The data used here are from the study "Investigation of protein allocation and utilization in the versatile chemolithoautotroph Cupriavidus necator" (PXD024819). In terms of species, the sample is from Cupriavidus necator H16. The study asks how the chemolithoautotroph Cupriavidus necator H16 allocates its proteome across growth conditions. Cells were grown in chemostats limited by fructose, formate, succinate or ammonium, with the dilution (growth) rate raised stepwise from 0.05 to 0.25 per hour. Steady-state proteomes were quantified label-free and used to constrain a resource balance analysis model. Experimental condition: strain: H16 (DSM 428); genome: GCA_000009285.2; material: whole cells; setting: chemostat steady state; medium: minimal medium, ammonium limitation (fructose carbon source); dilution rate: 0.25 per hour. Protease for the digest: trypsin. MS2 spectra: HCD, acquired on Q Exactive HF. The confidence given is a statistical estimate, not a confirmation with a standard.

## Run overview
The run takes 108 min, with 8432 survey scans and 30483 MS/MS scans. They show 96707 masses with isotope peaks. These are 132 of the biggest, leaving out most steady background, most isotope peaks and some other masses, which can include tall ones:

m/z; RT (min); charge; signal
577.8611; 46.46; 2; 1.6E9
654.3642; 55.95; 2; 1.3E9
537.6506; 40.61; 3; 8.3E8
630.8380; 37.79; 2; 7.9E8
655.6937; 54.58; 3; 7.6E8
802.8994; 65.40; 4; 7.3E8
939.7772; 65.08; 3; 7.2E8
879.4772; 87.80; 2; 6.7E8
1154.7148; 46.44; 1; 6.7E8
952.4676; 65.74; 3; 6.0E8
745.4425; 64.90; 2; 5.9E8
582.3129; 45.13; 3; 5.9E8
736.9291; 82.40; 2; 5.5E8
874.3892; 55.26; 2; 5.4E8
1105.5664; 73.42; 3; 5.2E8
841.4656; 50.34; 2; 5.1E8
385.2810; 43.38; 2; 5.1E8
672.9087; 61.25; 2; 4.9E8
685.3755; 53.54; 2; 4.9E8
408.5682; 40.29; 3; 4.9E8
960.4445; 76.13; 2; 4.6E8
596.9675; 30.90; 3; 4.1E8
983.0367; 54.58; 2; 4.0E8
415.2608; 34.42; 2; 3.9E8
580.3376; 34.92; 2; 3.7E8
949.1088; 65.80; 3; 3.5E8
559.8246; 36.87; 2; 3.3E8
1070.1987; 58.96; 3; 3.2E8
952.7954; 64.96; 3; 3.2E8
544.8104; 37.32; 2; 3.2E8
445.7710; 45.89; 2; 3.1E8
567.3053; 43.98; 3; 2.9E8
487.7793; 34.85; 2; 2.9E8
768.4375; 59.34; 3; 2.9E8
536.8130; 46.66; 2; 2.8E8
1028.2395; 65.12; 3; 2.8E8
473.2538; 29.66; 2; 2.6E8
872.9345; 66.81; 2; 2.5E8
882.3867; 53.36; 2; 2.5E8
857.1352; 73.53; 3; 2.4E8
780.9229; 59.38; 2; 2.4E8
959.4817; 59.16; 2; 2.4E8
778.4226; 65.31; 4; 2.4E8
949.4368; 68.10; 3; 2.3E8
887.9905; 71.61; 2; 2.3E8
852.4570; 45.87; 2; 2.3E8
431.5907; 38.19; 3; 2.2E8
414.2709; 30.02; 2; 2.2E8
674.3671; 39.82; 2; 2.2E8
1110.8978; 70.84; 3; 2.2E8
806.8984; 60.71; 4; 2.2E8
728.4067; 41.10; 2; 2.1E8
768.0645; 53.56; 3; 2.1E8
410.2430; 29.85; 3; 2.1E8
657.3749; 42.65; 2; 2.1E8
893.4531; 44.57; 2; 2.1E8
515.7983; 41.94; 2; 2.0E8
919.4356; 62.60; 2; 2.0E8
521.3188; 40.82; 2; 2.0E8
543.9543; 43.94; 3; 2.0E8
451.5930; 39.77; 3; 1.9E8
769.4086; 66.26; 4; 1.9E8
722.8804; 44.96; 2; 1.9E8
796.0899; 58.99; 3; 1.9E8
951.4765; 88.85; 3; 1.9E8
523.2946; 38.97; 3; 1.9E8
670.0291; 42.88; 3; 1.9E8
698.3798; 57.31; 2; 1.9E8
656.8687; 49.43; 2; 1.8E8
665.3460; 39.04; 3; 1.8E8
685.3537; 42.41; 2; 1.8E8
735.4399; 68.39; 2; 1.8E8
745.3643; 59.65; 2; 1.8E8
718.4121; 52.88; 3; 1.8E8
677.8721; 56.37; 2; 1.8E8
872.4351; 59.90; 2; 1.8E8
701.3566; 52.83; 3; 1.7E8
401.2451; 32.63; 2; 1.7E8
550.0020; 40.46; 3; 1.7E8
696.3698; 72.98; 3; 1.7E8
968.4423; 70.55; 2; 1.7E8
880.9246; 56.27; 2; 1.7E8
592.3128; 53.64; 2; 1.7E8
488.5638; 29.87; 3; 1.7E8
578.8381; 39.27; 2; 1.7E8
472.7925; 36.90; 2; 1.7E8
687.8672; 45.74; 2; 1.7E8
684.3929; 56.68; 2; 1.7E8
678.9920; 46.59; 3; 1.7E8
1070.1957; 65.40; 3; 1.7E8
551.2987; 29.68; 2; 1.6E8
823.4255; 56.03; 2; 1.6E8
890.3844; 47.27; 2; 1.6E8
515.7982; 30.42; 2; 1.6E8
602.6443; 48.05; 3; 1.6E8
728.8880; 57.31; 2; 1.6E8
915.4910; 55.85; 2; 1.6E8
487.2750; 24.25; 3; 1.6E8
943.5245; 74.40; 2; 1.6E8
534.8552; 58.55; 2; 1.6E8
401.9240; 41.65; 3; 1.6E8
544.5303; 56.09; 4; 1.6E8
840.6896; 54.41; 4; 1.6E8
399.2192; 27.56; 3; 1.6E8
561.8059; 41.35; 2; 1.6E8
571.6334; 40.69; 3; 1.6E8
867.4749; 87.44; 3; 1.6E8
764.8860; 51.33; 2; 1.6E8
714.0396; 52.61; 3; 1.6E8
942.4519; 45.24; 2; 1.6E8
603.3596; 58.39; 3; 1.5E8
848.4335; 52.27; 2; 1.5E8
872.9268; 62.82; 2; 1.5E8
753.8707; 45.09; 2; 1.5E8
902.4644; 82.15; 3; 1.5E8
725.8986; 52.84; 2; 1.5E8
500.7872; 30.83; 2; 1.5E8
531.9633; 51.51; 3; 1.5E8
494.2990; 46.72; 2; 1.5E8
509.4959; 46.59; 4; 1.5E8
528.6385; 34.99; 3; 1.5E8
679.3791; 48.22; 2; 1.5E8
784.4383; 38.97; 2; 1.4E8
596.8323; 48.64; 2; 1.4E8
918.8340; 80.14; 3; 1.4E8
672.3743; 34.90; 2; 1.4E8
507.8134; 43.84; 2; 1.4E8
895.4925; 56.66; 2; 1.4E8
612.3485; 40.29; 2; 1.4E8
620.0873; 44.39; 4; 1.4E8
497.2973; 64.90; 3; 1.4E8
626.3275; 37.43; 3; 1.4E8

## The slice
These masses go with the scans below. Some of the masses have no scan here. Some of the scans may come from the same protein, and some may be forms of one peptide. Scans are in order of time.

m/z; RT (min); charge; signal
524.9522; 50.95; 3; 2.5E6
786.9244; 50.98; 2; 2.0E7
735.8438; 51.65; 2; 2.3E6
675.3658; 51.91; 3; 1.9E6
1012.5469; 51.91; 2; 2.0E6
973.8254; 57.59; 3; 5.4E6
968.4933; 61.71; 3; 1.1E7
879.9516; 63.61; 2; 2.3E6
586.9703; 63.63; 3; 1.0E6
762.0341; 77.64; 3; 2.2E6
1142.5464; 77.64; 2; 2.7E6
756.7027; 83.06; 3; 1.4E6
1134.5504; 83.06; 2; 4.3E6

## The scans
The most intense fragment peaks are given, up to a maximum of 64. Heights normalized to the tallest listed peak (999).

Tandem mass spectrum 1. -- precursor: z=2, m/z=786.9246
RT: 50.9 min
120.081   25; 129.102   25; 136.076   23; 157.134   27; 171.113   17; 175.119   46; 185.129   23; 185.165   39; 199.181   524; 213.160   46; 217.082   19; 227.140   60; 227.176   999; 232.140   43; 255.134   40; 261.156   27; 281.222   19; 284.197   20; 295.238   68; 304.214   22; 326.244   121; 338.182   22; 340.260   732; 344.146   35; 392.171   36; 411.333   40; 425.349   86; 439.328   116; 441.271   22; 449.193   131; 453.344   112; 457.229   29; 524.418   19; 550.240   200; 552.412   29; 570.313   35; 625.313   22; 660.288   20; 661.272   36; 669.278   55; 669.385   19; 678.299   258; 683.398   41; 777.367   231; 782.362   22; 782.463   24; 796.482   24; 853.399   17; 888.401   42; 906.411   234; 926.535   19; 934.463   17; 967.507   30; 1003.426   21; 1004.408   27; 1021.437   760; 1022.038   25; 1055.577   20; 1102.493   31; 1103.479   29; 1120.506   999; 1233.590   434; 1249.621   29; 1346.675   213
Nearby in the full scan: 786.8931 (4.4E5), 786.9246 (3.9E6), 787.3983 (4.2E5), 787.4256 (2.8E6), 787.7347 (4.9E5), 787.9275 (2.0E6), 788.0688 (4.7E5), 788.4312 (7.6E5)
Fragment ions: 175.119 = y1, 232.140 = y2, 392.171 = y3, 449.193 = y4, 550.240 = y5, 678.299 = y6, 777.367 = y7, 906.411 = y8, 1021.437 = y9, 1120.506 = y10, 1233.590 = y11, 1346.675 = y12, 227.176 = b2, 340.260 = b3, 453.344 = b4, 552.412 = b5, 796.482 = b7, 660.288 = y6-H2O, 661.272 = y6-NH3, 888.401 = y8-H2O, 1003.426 = y9-H2O, 1004.408 = y9-NH3, 1102.493 = y10-H2O, 1103.479 = y10-NH3, 199.181 = a2, 425.349 = a4, 524.418 = a5, 185.165 = int(IV-CO), 213.160 = int(IV), 326.244 = int(LIV), 344.146 = int(VDE), 439.328 = int(LLIV), 441.271 = int(LIVD), 457.229 = int(IVDE)
Possible peptides:
  LLLIVDEVQTGC[Carbamidomethyl]GR	99%
Protein: Acetylornithine aminotransferase (argD, Q0K7C1)

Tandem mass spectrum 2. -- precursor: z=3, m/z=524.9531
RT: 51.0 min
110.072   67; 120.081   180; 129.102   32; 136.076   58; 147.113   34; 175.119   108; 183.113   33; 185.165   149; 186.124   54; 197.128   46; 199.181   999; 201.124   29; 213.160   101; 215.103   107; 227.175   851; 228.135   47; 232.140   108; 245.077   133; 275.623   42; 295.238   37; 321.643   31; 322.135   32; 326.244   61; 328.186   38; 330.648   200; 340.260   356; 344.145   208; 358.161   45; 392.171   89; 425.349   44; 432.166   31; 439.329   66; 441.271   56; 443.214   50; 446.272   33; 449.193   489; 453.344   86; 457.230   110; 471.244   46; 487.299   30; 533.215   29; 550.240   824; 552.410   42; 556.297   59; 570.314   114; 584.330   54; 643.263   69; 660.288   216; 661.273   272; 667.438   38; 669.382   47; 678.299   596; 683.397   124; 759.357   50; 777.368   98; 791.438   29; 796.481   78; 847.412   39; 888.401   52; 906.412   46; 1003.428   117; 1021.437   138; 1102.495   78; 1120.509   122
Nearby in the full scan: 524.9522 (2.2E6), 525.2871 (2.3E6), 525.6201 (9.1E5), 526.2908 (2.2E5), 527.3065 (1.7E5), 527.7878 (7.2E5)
Same neutral mass as scan 1, at another charge and at about the same time. Shared peaks include scan 1's y3, y4, y5, y6, y7, y8, y9 and y10.
Fragment ions: 175.119 = y1, 232.140 = y2, 392.171 = y3, 449.193 = y4, 550.240 = y5, 275.623 = y5++, 678.299 = y6, 777.368 = y7, 906.412 = y8, 1021.437 = y9, 1120.509 = y10, 227.175 = b2, 340.260 = b3, 453.344 = b4, 552.410 = b5, 667.438 = b6, 796.481 = b7, 432.166 = y4-NH3, 533.215 = y5-NH3, 660.288 = y6-H2O, 661.273 = y6-NH3, 330.648 = y6-H2O++, 759.357 = y7-H2O, 888.401 = y8-H2O, 1003.428 = y9-H2O, 1102.495 = y10-H2O, 199.181 = a2, 425.349 = a4, 185.165 = int(IV-CO), 213.160 = int(IV), 215.103 = int(VD), 228.135 = int(VQ), 245.077 = int(DE), 326.244 = int(LIV), 328.186 = int(IVD), 344.145 = int(VDE), 439.329 = int(LLIV), 441.271 = int(LIVD), 443.214 = int(VDEV), 457.230 = int(IVDE)
Possible peptides:
  LLLIVDEVQTGC[Carbamidomethyl]GR	99%
Protein: Acetylornithine aminotransferase (argD, Q0K7C1)

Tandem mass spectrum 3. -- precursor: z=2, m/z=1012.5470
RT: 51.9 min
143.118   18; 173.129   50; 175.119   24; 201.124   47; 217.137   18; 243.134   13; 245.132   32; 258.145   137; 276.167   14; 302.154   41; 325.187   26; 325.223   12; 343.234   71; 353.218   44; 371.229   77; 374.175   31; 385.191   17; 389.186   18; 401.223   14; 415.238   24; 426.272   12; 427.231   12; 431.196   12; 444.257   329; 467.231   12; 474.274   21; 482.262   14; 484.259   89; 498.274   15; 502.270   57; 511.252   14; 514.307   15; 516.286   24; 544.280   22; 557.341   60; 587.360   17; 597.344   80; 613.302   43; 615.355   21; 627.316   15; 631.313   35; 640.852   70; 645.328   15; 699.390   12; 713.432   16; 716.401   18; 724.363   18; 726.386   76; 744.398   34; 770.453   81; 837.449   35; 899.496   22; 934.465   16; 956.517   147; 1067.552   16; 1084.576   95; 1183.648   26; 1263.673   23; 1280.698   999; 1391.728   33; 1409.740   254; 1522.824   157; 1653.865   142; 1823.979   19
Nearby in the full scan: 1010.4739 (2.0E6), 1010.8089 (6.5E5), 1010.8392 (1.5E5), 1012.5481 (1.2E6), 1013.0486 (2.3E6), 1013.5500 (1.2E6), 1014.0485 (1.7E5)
Fragment ions: 175.119 = y1, 276.167 = y2, 444.257 = y4, 557.341 = y5, 713.432 = y7, 770.453 = y8, 899.496 = y9, 956.517 = y10, 1084.576 = y11, 1183.648 = y12, 1280.698 = y13, 640.852 = y13++, 1409.740 = y14, 1522.824 = y15, 1653.865 = y16, 1823.979 = y18, 201.124 = b2, 258.145 = b3, 371.229 = b4, 502.270 = b5, 615.355 = b6, 744.398 = b7, 427.231 = y4-NH3, 1067.552 = y11-NH3, 1263.673 = y13-NH3, 1391.728 = y14-H2O, 353.218 = b4-H2O, 484.259 = b5-H2O, 597.344 = b6-H2O, 726.386 = b7-H2O, 173.129 = a2, 343.234 = a4, 474.274 = a5, 587.360 = a6, 716.401 = a7, 217.137 = int(IM-CO), 243.134 = int(LE), 245.132 = int(IM), 302.154 = int(GIM), 325.187 = int(PVQ), 374.175 = int(MLE), 401.223 = int(VGIM), 415.238 = int(GIML), 511.252 = int(PVQGE)
Possible peptides:
  TVGIMLEPVQGEGGVIPATR	99%
Protein: Acetylornithine aminotransferase (argD, Q0K7C1)

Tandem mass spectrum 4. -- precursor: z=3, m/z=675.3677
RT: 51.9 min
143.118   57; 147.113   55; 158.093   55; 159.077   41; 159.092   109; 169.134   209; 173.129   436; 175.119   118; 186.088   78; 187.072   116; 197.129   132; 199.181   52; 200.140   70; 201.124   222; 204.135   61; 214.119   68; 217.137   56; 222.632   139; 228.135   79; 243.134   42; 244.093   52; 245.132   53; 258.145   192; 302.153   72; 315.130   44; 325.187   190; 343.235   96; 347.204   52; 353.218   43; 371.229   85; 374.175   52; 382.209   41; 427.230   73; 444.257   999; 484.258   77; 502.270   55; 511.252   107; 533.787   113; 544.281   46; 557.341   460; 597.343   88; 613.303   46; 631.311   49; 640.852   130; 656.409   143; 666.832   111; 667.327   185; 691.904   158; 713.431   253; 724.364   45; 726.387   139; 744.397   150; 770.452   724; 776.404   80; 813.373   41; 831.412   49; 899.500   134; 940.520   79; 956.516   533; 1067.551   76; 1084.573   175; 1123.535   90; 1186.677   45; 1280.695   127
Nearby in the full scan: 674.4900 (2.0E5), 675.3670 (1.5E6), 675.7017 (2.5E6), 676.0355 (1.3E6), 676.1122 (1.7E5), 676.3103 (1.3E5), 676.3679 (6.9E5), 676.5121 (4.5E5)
The same neutral mass as scan 3, at another charge and at about the same time. Shared peaks include that scan's y5, y7, y8, y9, y10, y11, y13 and y13++.
Fragment ions: 175.119 = y1, 347.204 = y3, 444.257 = y4, 222.632 = y4++, 557.341 = y5, 656.409 = y6, 713.431 = y7, 770.452 = y8, 899.500 = y9, 956.516 = y10, 1084.573 = y11, 1280.695 = y13, 640.852 = y13++, 201.124 = b2, 258.145 = b3, 371.229 = b4, 502.270 = b5, 744.397 = b7, 940.520 = b9, 158.093 = y1-NH3, 427.230 = y4-NH3, 214.119 = y4-NH3++, 1067.551 = y11-NH3, 533.787 = y11-H2O++, 353.218 = b4-H2O, 484.258 = b5-H2O, 597.343 = b6-H2O, 726.387 = b7-H2O, 173.129 = a2, 343.235 = a4, 159.077 = int(GE-CO), 169.134 = int(PV-CO), 186.088 = int(QG), 187.072 = int(GE), 197.129 = int(PV), 200.140 = int(VQ-CO), 217.137 = int(IM-CO), 228.135 = int(VQ), 243.134 = int(LE), 244.093 = int(GEG), 245.132 = int(IM), 302.153 = int(GIM), 315.130 = int(QGE), 325.187 = int(PVQ), 374.175 = int(MLE), 382.209 = int(PVQG), 511.252 = int(PVQGE)
Possible peptides:
  TVGIMLEPVQGEGGVIPATR	99%
Protein: Acetylornithine aminotransferase (argD, Q0K7C1)

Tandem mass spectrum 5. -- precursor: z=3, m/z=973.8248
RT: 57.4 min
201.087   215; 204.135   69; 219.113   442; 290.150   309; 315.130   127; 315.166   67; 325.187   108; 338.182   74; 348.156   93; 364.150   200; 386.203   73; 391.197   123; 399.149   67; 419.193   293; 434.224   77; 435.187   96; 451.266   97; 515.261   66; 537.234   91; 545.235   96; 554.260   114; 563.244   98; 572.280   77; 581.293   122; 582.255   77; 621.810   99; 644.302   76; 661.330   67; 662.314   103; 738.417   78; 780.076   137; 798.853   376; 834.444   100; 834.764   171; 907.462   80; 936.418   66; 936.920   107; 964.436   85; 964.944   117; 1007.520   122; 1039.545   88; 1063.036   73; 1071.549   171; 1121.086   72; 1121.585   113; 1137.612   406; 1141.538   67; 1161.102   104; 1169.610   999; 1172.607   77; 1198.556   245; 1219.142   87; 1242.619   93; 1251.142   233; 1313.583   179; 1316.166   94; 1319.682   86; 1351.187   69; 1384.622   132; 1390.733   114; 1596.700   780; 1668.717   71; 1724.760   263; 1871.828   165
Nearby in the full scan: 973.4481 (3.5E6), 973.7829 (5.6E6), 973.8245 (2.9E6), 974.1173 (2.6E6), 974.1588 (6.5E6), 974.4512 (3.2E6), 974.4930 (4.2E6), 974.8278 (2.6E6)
Fragment ions: 204.135 = y2, 434.224 = y4, 581.293 = y5, 1390.733 = y12, 907.462 = y15++, 1007.520 = y17++, 1071.549 = y18++, 1121.086 = y19++, 1169.610 = y20++, 1251.142 = y21++, 1351.187 = y23++, 219.113 = b2, 290.150 = b3, 419.193 = b4, 582.255 = b5, 315.166 = y3-H2O, 1039.545 = y18-CH4SO++, 1063.036 = y18-NH3++, 1137.612 = y20-CH4SO++, 1219.142 = y21-CH4SO++, 1242.619 = y21-NH3++, 391.197 = a4, 554.260 = a5, 325.187 = int(PVQ), 348.156 = int(FAE), 364.150 = int(AEY), 435.187 = int(FTEG), 1121.585 = y19++ iso1
Possible peptides:
  AFAEYPVQSLM[Oxidation]YITNRPELVFTEGK	99%
Protein: Acetylornithine aminotransferase (argD, Q0K7C1)

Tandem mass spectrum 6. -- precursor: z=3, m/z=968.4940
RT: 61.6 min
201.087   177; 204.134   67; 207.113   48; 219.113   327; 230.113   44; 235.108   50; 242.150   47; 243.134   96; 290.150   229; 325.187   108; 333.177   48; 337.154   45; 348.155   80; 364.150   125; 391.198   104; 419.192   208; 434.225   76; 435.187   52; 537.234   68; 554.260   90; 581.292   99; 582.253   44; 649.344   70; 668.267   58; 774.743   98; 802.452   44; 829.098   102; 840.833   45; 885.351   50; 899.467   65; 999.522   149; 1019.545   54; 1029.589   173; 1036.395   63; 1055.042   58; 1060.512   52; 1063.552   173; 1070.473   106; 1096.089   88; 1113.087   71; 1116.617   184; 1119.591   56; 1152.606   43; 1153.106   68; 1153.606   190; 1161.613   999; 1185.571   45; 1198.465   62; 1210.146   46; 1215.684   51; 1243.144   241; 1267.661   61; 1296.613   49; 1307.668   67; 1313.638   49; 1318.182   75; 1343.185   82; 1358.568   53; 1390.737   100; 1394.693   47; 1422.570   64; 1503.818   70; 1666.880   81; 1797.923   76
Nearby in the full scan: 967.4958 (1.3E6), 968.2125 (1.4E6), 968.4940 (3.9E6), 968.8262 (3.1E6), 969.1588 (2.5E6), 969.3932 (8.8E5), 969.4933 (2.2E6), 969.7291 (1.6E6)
Relative to scan 5, the neutral mass is about 15.99 Da lighter. Shared peaks include that scan's b2, b3, b4, b5, y2, y4, y5 and y12. Shifted by that mass, divided by the ion's charge: scan 5's y15++ to 899.467, y17++ to 999.522, y18++ to 1063.552, y19++ to 1113.087, y20++ to 1161.613.
Fragment ions: 204.134 = y2, 333.177 = y3, 434.225 = y4, 581.292 = y5, 1019.545 = y9, 1390.737 = y12, 1503.818 = y13, 1666.880 = y14, 1797.923 = y15, 899.467 = y15++, 999.522 = y17++, 1063.552 = y18++, 1113.087 = y19++, 1161.613 = y20++, 1243.144 = y21++, 1307.668 = y22++, 1343.185 = y23++, 219.113 = b2, 290.150 = b3, 419.192 = b4, 582.253 = b5, 1055.042 = y18-NH3++, 1152.606 = y20-H2O++, 391.198 = a4, 554.260 = a5, 201.087 = int(AE), 243.134 = int(EL), 325.187 = int(PVQ), 348.155 = int(FAE), 364.150 = int(AEY), 435.187 = int(FTEG), 1153.106 = y20-H2O++ iso1
Possible peptides:
  AFAEYPVQSLMYITNRPELVFTEGK	99%
Protein: Acetylornithine aminotransferase (argD, Q0K7C1)

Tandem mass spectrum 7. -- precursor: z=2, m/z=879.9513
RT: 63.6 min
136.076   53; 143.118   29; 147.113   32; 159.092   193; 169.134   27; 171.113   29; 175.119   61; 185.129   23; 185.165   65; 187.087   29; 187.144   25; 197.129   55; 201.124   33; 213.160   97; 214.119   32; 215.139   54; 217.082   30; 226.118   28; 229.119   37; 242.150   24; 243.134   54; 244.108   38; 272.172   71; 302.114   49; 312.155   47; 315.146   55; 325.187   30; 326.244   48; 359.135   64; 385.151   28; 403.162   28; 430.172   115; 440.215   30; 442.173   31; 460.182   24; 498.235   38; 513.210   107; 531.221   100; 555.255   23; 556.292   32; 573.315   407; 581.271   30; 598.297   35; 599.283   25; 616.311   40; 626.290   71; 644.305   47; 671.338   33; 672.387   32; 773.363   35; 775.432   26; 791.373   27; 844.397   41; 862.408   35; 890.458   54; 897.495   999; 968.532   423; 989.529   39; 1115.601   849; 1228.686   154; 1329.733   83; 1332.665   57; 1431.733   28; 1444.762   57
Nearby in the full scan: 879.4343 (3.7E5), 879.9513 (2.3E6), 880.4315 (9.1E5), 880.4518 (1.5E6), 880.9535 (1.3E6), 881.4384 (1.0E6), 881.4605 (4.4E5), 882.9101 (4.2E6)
Fragment ions: 175.119 = y1, 272.172 = y2, 573.315 = y5, 672.387 = y6, 897.495 = y8, 968.532 = y9, 1115.601 = y10, 1228.686 = y11, 1329.733 = y12, 1444.762 = y13, 315.146 = b3, 430.172 = b4, 531.221 = b5, 644.305 = b6, 791.373 = b7, 862.408 = b8, 556.292 = y5-NH3, 513.210 = b5-H2O, 626.290 = b6-H2O, 773.363 = b7-H2O, 844.397 = b8-H2O, 616.311 = a6, 169.134 = int(VP-CO), 187.144 = int(TI-CO), 197.129 = int(VP), 215.139 = int(TI), 217.082 = int(DT), 226.118 = int(PQ), 244.108 = int(GW), 302.114 = int(WD), 325.187 = int(PQV), 359.135 = int(GWD), 385.151 = int(WDT-H2O), 403.162 = int(WDT), 460.182 = int(GWDT), 159.092 = imm W
Possible peptides:
  AGWDTIFAPQVPGFPR	99%
Protein: Acetylornithine aminotransferase (argD, Q0K7C1)
Likely interfering peptide: VLLVDDLVDSGITLER (2+, m/z 878.99): 213.160 = b2, 326.244 = b3, 775.432 = y7, 890.458 = y8, 989.529 = y9, 1332.665 = y12, 1431.733 = y13

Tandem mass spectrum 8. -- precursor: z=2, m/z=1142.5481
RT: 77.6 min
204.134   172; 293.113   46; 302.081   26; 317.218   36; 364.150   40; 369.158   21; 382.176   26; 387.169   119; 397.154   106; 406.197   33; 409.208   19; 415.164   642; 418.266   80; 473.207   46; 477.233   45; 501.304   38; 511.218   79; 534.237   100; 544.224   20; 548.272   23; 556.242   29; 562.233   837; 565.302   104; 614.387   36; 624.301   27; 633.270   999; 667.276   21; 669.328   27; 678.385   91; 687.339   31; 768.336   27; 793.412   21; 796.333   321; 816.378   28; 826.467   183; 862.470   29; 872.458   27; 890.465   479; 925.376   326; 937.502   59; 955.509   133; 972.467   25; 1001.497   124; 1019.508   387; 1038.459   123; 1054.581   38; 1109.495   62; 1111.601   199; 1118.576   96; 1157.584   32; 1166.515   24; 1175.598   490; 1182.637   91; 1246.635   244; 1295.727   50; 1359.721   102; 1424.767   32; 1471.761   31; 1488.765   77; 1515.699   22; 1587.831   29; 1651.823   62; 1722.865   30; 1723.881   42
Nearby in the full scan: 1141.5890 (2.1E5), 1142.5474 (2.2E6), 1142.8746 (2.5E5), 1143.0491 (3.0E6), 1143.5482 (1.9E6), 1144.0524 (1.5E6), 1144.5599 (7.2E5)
Fragment ions: 204.134 = y2, 317.218 = y3, 418.266 = y4, 565.302 = y5, 678.385 = y6, 793.412 = y7, 890.465 = y8, 1019.508 = y9, 1118.576 = y10, 1175.598 = y11, 1246.635 = y12, 1359.721 = y13, 1488.765 = y14, 1651.823 = y15, 1722.865 = y16, 302.081 = b3, 415.164 = b4, 562.233 = b5, 633.270 = b6, 796.333 = b7, 925.376 = b8, 1038.459 = b9, 1109.495 = b10, 1166.515 = b11, 501.304 = y5-CH4SO, 548.272 = y5-NH3, 614.387 = y6-CH4SO, 826.467 = y8-CH4SO, 872.458 = y8-H2O, 955.509 = y9-CH4SO, 1001.497 = y9-H2O, 1054.581 = y10-CH4SO, 1111.601 = y11-CH4SO, 1157.584 = y11-H2O, 1182.637 = y12-CH4SO, 1295.727 = y13-CH4SO, 1424.767 = y14-CH4SO, 1587.831 = y15-CH4SO, 397.154 = b4-H2O, 544.224 = b5-H2O, 387.169 = a4, 534.237 = a5, 768.336 = a7, 293.113 = int(YE), 364.150 = int(AYE), 382.176 = int(FAY), 406.197 = int(YEL), 473.207 = int(PDIM[Oxidation]), 477.233 = int(AYEL), 511.218 = int(FAYE), 687.339 = int(PDIM[Oxidation]TL), 1723.881 = y16 iso1
Possible peptides:
  C[Pyro-carbamidomethyl]GTLFAYELAGVEPDIM[Oxidation]TLGK	70%
  something else	30%
Protein: Acetylornithine aminotransferase (argD, Q0K7C1), if the peptide is right

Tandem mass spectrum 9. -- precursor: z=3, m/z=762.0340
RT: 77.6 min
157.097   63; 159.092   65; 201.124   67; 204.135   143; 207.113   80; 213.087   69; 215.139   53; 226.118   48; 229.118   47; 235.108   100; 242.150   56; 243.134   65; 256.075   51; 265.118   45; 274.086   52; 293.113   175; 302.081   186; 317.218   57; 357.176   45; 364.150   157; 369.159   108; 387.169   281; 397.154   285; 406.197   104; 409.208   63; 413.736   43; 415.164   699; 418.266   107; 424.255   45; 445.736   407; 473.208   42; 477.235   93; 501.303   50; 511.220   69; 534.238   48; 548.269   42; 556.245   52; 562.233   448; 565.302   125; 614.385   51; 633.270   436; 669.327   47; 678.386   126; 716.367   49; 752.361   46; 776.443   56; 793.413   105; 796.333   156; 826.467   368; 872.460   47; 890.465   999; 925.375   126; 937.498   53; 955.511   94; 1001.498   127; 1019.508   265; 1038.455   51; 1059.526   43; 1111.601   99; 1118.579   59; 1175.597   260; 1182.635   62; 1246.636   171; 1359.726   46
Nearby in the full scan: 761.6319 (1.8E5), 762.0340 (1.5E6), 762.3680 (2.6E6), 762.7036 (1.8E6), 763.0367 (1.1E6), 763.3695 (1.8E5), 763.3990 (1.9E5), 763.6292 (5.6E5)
Fragment ions: 204.135 = y2, 317.218 = y3, 418.266 = y4, 565.302 = y5, 678.386 = y6, 793.413 = y7, 890.465 = y8, 445.736 = y8++, 1019.508 = y9, 1118.579 = y10, 1175.597 = y11, 1246.636 = y12, 1359.726 = y13, 302.081 = b3, 415.164 = b4, 562.233 = b5, 633.270 = b6, 796.333 = b7, 925.375 = b8, 1038.455 = b9, 201.124 = y4-NH3++, 501.303 = y5-CH4SO, 614.385 = y6-CH4SO, 826.467 = y8-CH4SO, 872.460 = y8-H2O, 413.736 = y8-CH4SO++, 955.511 = y9-CH4SO, 1001.498 = y9-H2O, 1111.601 = y11-CH4SO, 1182.635 = y12-CH4SO, 397.154 = b4-H2O, 274.086 = a3, 387.169 = a4, 534.238 = a5, 157.097 = int(GV), 207.113 = int(AY-CO), 213.087 = int(PD), 215.139 = int(TL), 229.118 = int(VE), 235.108 = int(AY), 242.150 = int(LAG), 243.134 = int(EL), 265.118 = int(YE-CO), 293.113 = int(YE), 357.176 = int(AGVE), 364.150 = int(AYE), 406.197 = int(YEL), 473.208 = int(PDIM[Oxidation]), 477.235 = int(AYEL), 511.220 = int(FAYE)
Possible peptides:
  C[Pyro-carbamidomethyl]GTLFAYELAGVEPDIM[Oxidation]TLGK	70%
  something else	30%
Protein: Acetylornithine aminotransferase (argD, Q0K7C1), if the peptide is right

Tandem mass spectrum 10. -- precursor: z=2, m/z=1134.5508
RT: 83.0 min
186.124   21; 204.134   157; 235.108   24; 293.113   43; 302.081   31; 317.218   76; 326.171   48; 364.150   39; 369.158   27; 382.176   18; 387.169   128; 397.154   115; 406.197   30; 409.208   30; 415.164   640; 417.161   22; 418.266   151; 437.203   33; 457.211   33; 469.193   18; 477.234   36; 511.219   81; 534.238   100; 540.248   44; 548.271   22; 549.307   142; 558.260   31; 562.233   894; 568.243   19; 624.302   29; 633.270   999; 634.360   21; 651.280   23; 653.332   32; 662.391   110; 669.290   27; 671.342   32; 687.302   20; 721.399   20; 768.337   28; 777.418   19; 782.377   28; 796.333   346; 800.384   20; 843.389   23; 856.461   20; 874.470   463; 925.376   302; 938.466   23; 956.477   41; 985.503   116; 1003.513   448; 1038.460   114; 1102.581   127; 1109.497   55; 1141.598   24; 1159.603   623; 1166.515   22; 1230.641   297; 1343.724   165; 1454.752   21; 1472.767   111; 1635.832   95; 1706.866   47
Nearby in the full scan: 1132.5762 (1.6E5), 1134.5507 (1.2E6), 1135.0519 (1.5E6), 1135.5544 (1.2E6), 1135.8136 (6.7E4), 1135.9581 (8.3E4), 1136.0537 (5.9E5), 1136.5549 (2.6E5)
Fragment ions: 204.134 = y2, 317.218 = y3, 418.266 = y4, 549.307 = y5, 662.391 = y6, 777.418 = y7, 874.470 = y8, 1003.513 = y9, 1102.581 = y10, 1159.603 = y11, 1230.641 = y12, 1343.724 = y13, 1472.767 = y14, 1635.832 = y15, 1706.866 = y16, 302.081 = b3, 415.164 = b4, 562.233 = b5, 633.270 = b6, 796.333 = b7, 925.376 = b8, 1038.460 = b9, 1109.497 = b10, 1166.515 = b11, 186.124 = y2-H2O, 856.461 = y8-H2O, 985.503 = y9-H2O, 1141.598 = y11-H2O, 1454.752 = y14-H2O, 397.154 = b4-H2O, 387.169 = a4, 534.238 = a5, 768.337 = a7, 235.108 = int(AY), 293.113 = int(YE), 326.171 = int(VEP), 364.150 = int(AYE), 382.176 = int(FAY), 406.197 = int(YEL), 457.211 = int(PDIM), 477.234 = int(AYEL), 511.219 = int(FAYE), 558.260 = int(PDIMT), 671.342 = int(PDIMTL)
Possible peptides:
  C[Pyro-carbamidomethyl]GTLFAYELAGVEPDIMTLGK	70%
  something else	30%
Protein: Acetylornithine aminotransferase (argD, Q0K7C1), if the peptide is right

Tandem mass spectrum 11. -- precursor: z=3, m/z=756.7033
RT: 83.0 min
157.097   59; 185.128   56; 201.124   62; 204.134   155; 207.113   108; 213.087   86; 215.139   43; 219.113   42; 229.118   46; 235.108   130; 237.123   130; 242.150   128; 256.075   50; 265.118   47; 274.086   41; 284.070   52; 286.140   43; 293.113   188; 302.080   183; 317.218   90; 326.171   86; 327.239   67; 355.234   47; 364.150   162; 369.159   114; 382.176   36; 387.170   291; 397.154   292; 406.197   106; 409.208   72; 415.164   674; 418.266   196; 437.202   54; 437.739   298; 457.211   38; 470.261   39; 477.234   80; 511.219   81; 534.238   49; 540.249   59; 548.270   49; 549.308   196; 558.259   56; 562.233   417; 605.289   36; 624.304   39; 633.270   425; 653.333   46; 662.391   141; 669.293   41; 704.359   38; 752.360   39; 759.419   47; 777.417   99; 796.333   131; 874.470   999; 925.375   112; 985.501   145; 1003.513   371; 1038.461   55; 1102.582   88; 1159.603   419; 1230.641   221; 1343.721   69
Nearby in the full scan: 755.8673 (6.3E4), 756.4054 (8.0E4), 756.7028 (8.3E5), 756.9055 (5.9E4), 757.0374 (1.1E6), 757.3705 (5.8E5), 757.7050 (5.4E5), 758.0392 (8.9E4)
Fragment ions: 204.134 = y2, 317.218 = y3, 418.266 = y4, 549.308 = y5, 662.391 = y6, 777.417 = y7, 874.470 = y8, 437.739 = y8++, 1003.513 = y9, 1102.582 = y10, 1159.603 = y11, 1230.641 = y12, 1343.721 = y13, 302.080 = b3, 415.164 = b4, 562.233 = b5, 633.270 = b6, 796.333 = b7, 925.375 = b8, 1038.461 = b9, 201.124 = y4-NH3++, 985.501 = y9-H2O, 284.070 = b3-H2O, 397.154 = b4-H2O, 274.086 = a3, 387.170 = a4, 534.238 = a5, 157.097 = int(GV), 185.128 = int(LA), 207.113 = int(AY-CO), 213.087 = int(PD), 215.139 = int(TL), 219.113 = int(FA), 229.118 = int(VE), 235.108 = int(AY), 242.150 = int(LAG), 265.118 = int(YE-CO), 286.140 = int(GVE), 293.113 = int(YE), 326.171 = int(VEP), 364.150 = int(AYE), 382.176 = int(FAY), 406.197 = int(YEL), 457.211 = int(PDIM), 477.234 = int(AYEL), 511.219 = int(FAYE), 558.259 = int(PDIMT)
Possible peptides:
  C[Pyro-carbamidomethyl]GTLFAYELAGVEPDIMTLGK	70%
  something else	30%
Protein: Acetylornithine aminotransferase (argD, Q0K7C1), if the peptide is right

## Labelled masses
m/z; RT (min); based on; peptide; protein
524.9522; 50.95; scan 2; LLLIVDEVQTGC[Carbamidomethyl]GR; argD
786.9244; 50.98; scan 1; LLLIVDEVQTGC[Carbamidomethyl]GR; argD
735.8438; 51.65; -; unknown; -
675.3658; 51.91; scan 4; TVGIMLEPVQGEGGVIPATR; argD
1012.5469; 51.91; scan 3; TVGIMLEPVQGEGGVIPATR; argD
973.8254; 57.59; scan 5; AFAEYPVQSLM[Oxidation]YITNRPELVFTEGK; argD
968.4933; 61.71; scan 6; AFAEYPVQSLMYITNRPELVFTEGK; argD
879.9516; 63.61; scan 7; AGWDTIFAPQVPGFPR; argD
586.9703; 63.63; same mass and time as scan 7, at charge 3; AGWDTIFAPQVPGFPR; argD
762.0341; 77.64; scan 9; C[Pyro-carbamidomethyl]GTLFAYELAGVEPDIM[Oxidation]TLGK (uncertain); argD, if the peptide is right
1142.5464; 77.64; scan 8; C[Pyro-carbamidomethyl]GTLFAYELAGVEPDIM[Oxidation]TLGK (uncertain); argD, if the peptide is right
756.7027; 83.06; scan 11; C[Pyro-carbamidomethyl]GTLFAYELAGVEPDIMTLGK (uncertain); argD, if the peptide is right
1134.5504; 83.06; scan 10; C[Pyro-carbamidomethyl]GTLFAYELAGVEPDIMTLGK (uncertain); argD, if the peptide is right

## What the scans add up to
- Scans 1, 2, 3, 4, 5, 6 and 7: 4 peptides of Acetylornithine aminotransferase (argD, Q0K7C1). These scans cover residues 2-26, 148-163, 180-199 and 214-227 of its 395 residues. Scans 8, 9, 10 and 11 may belong here too.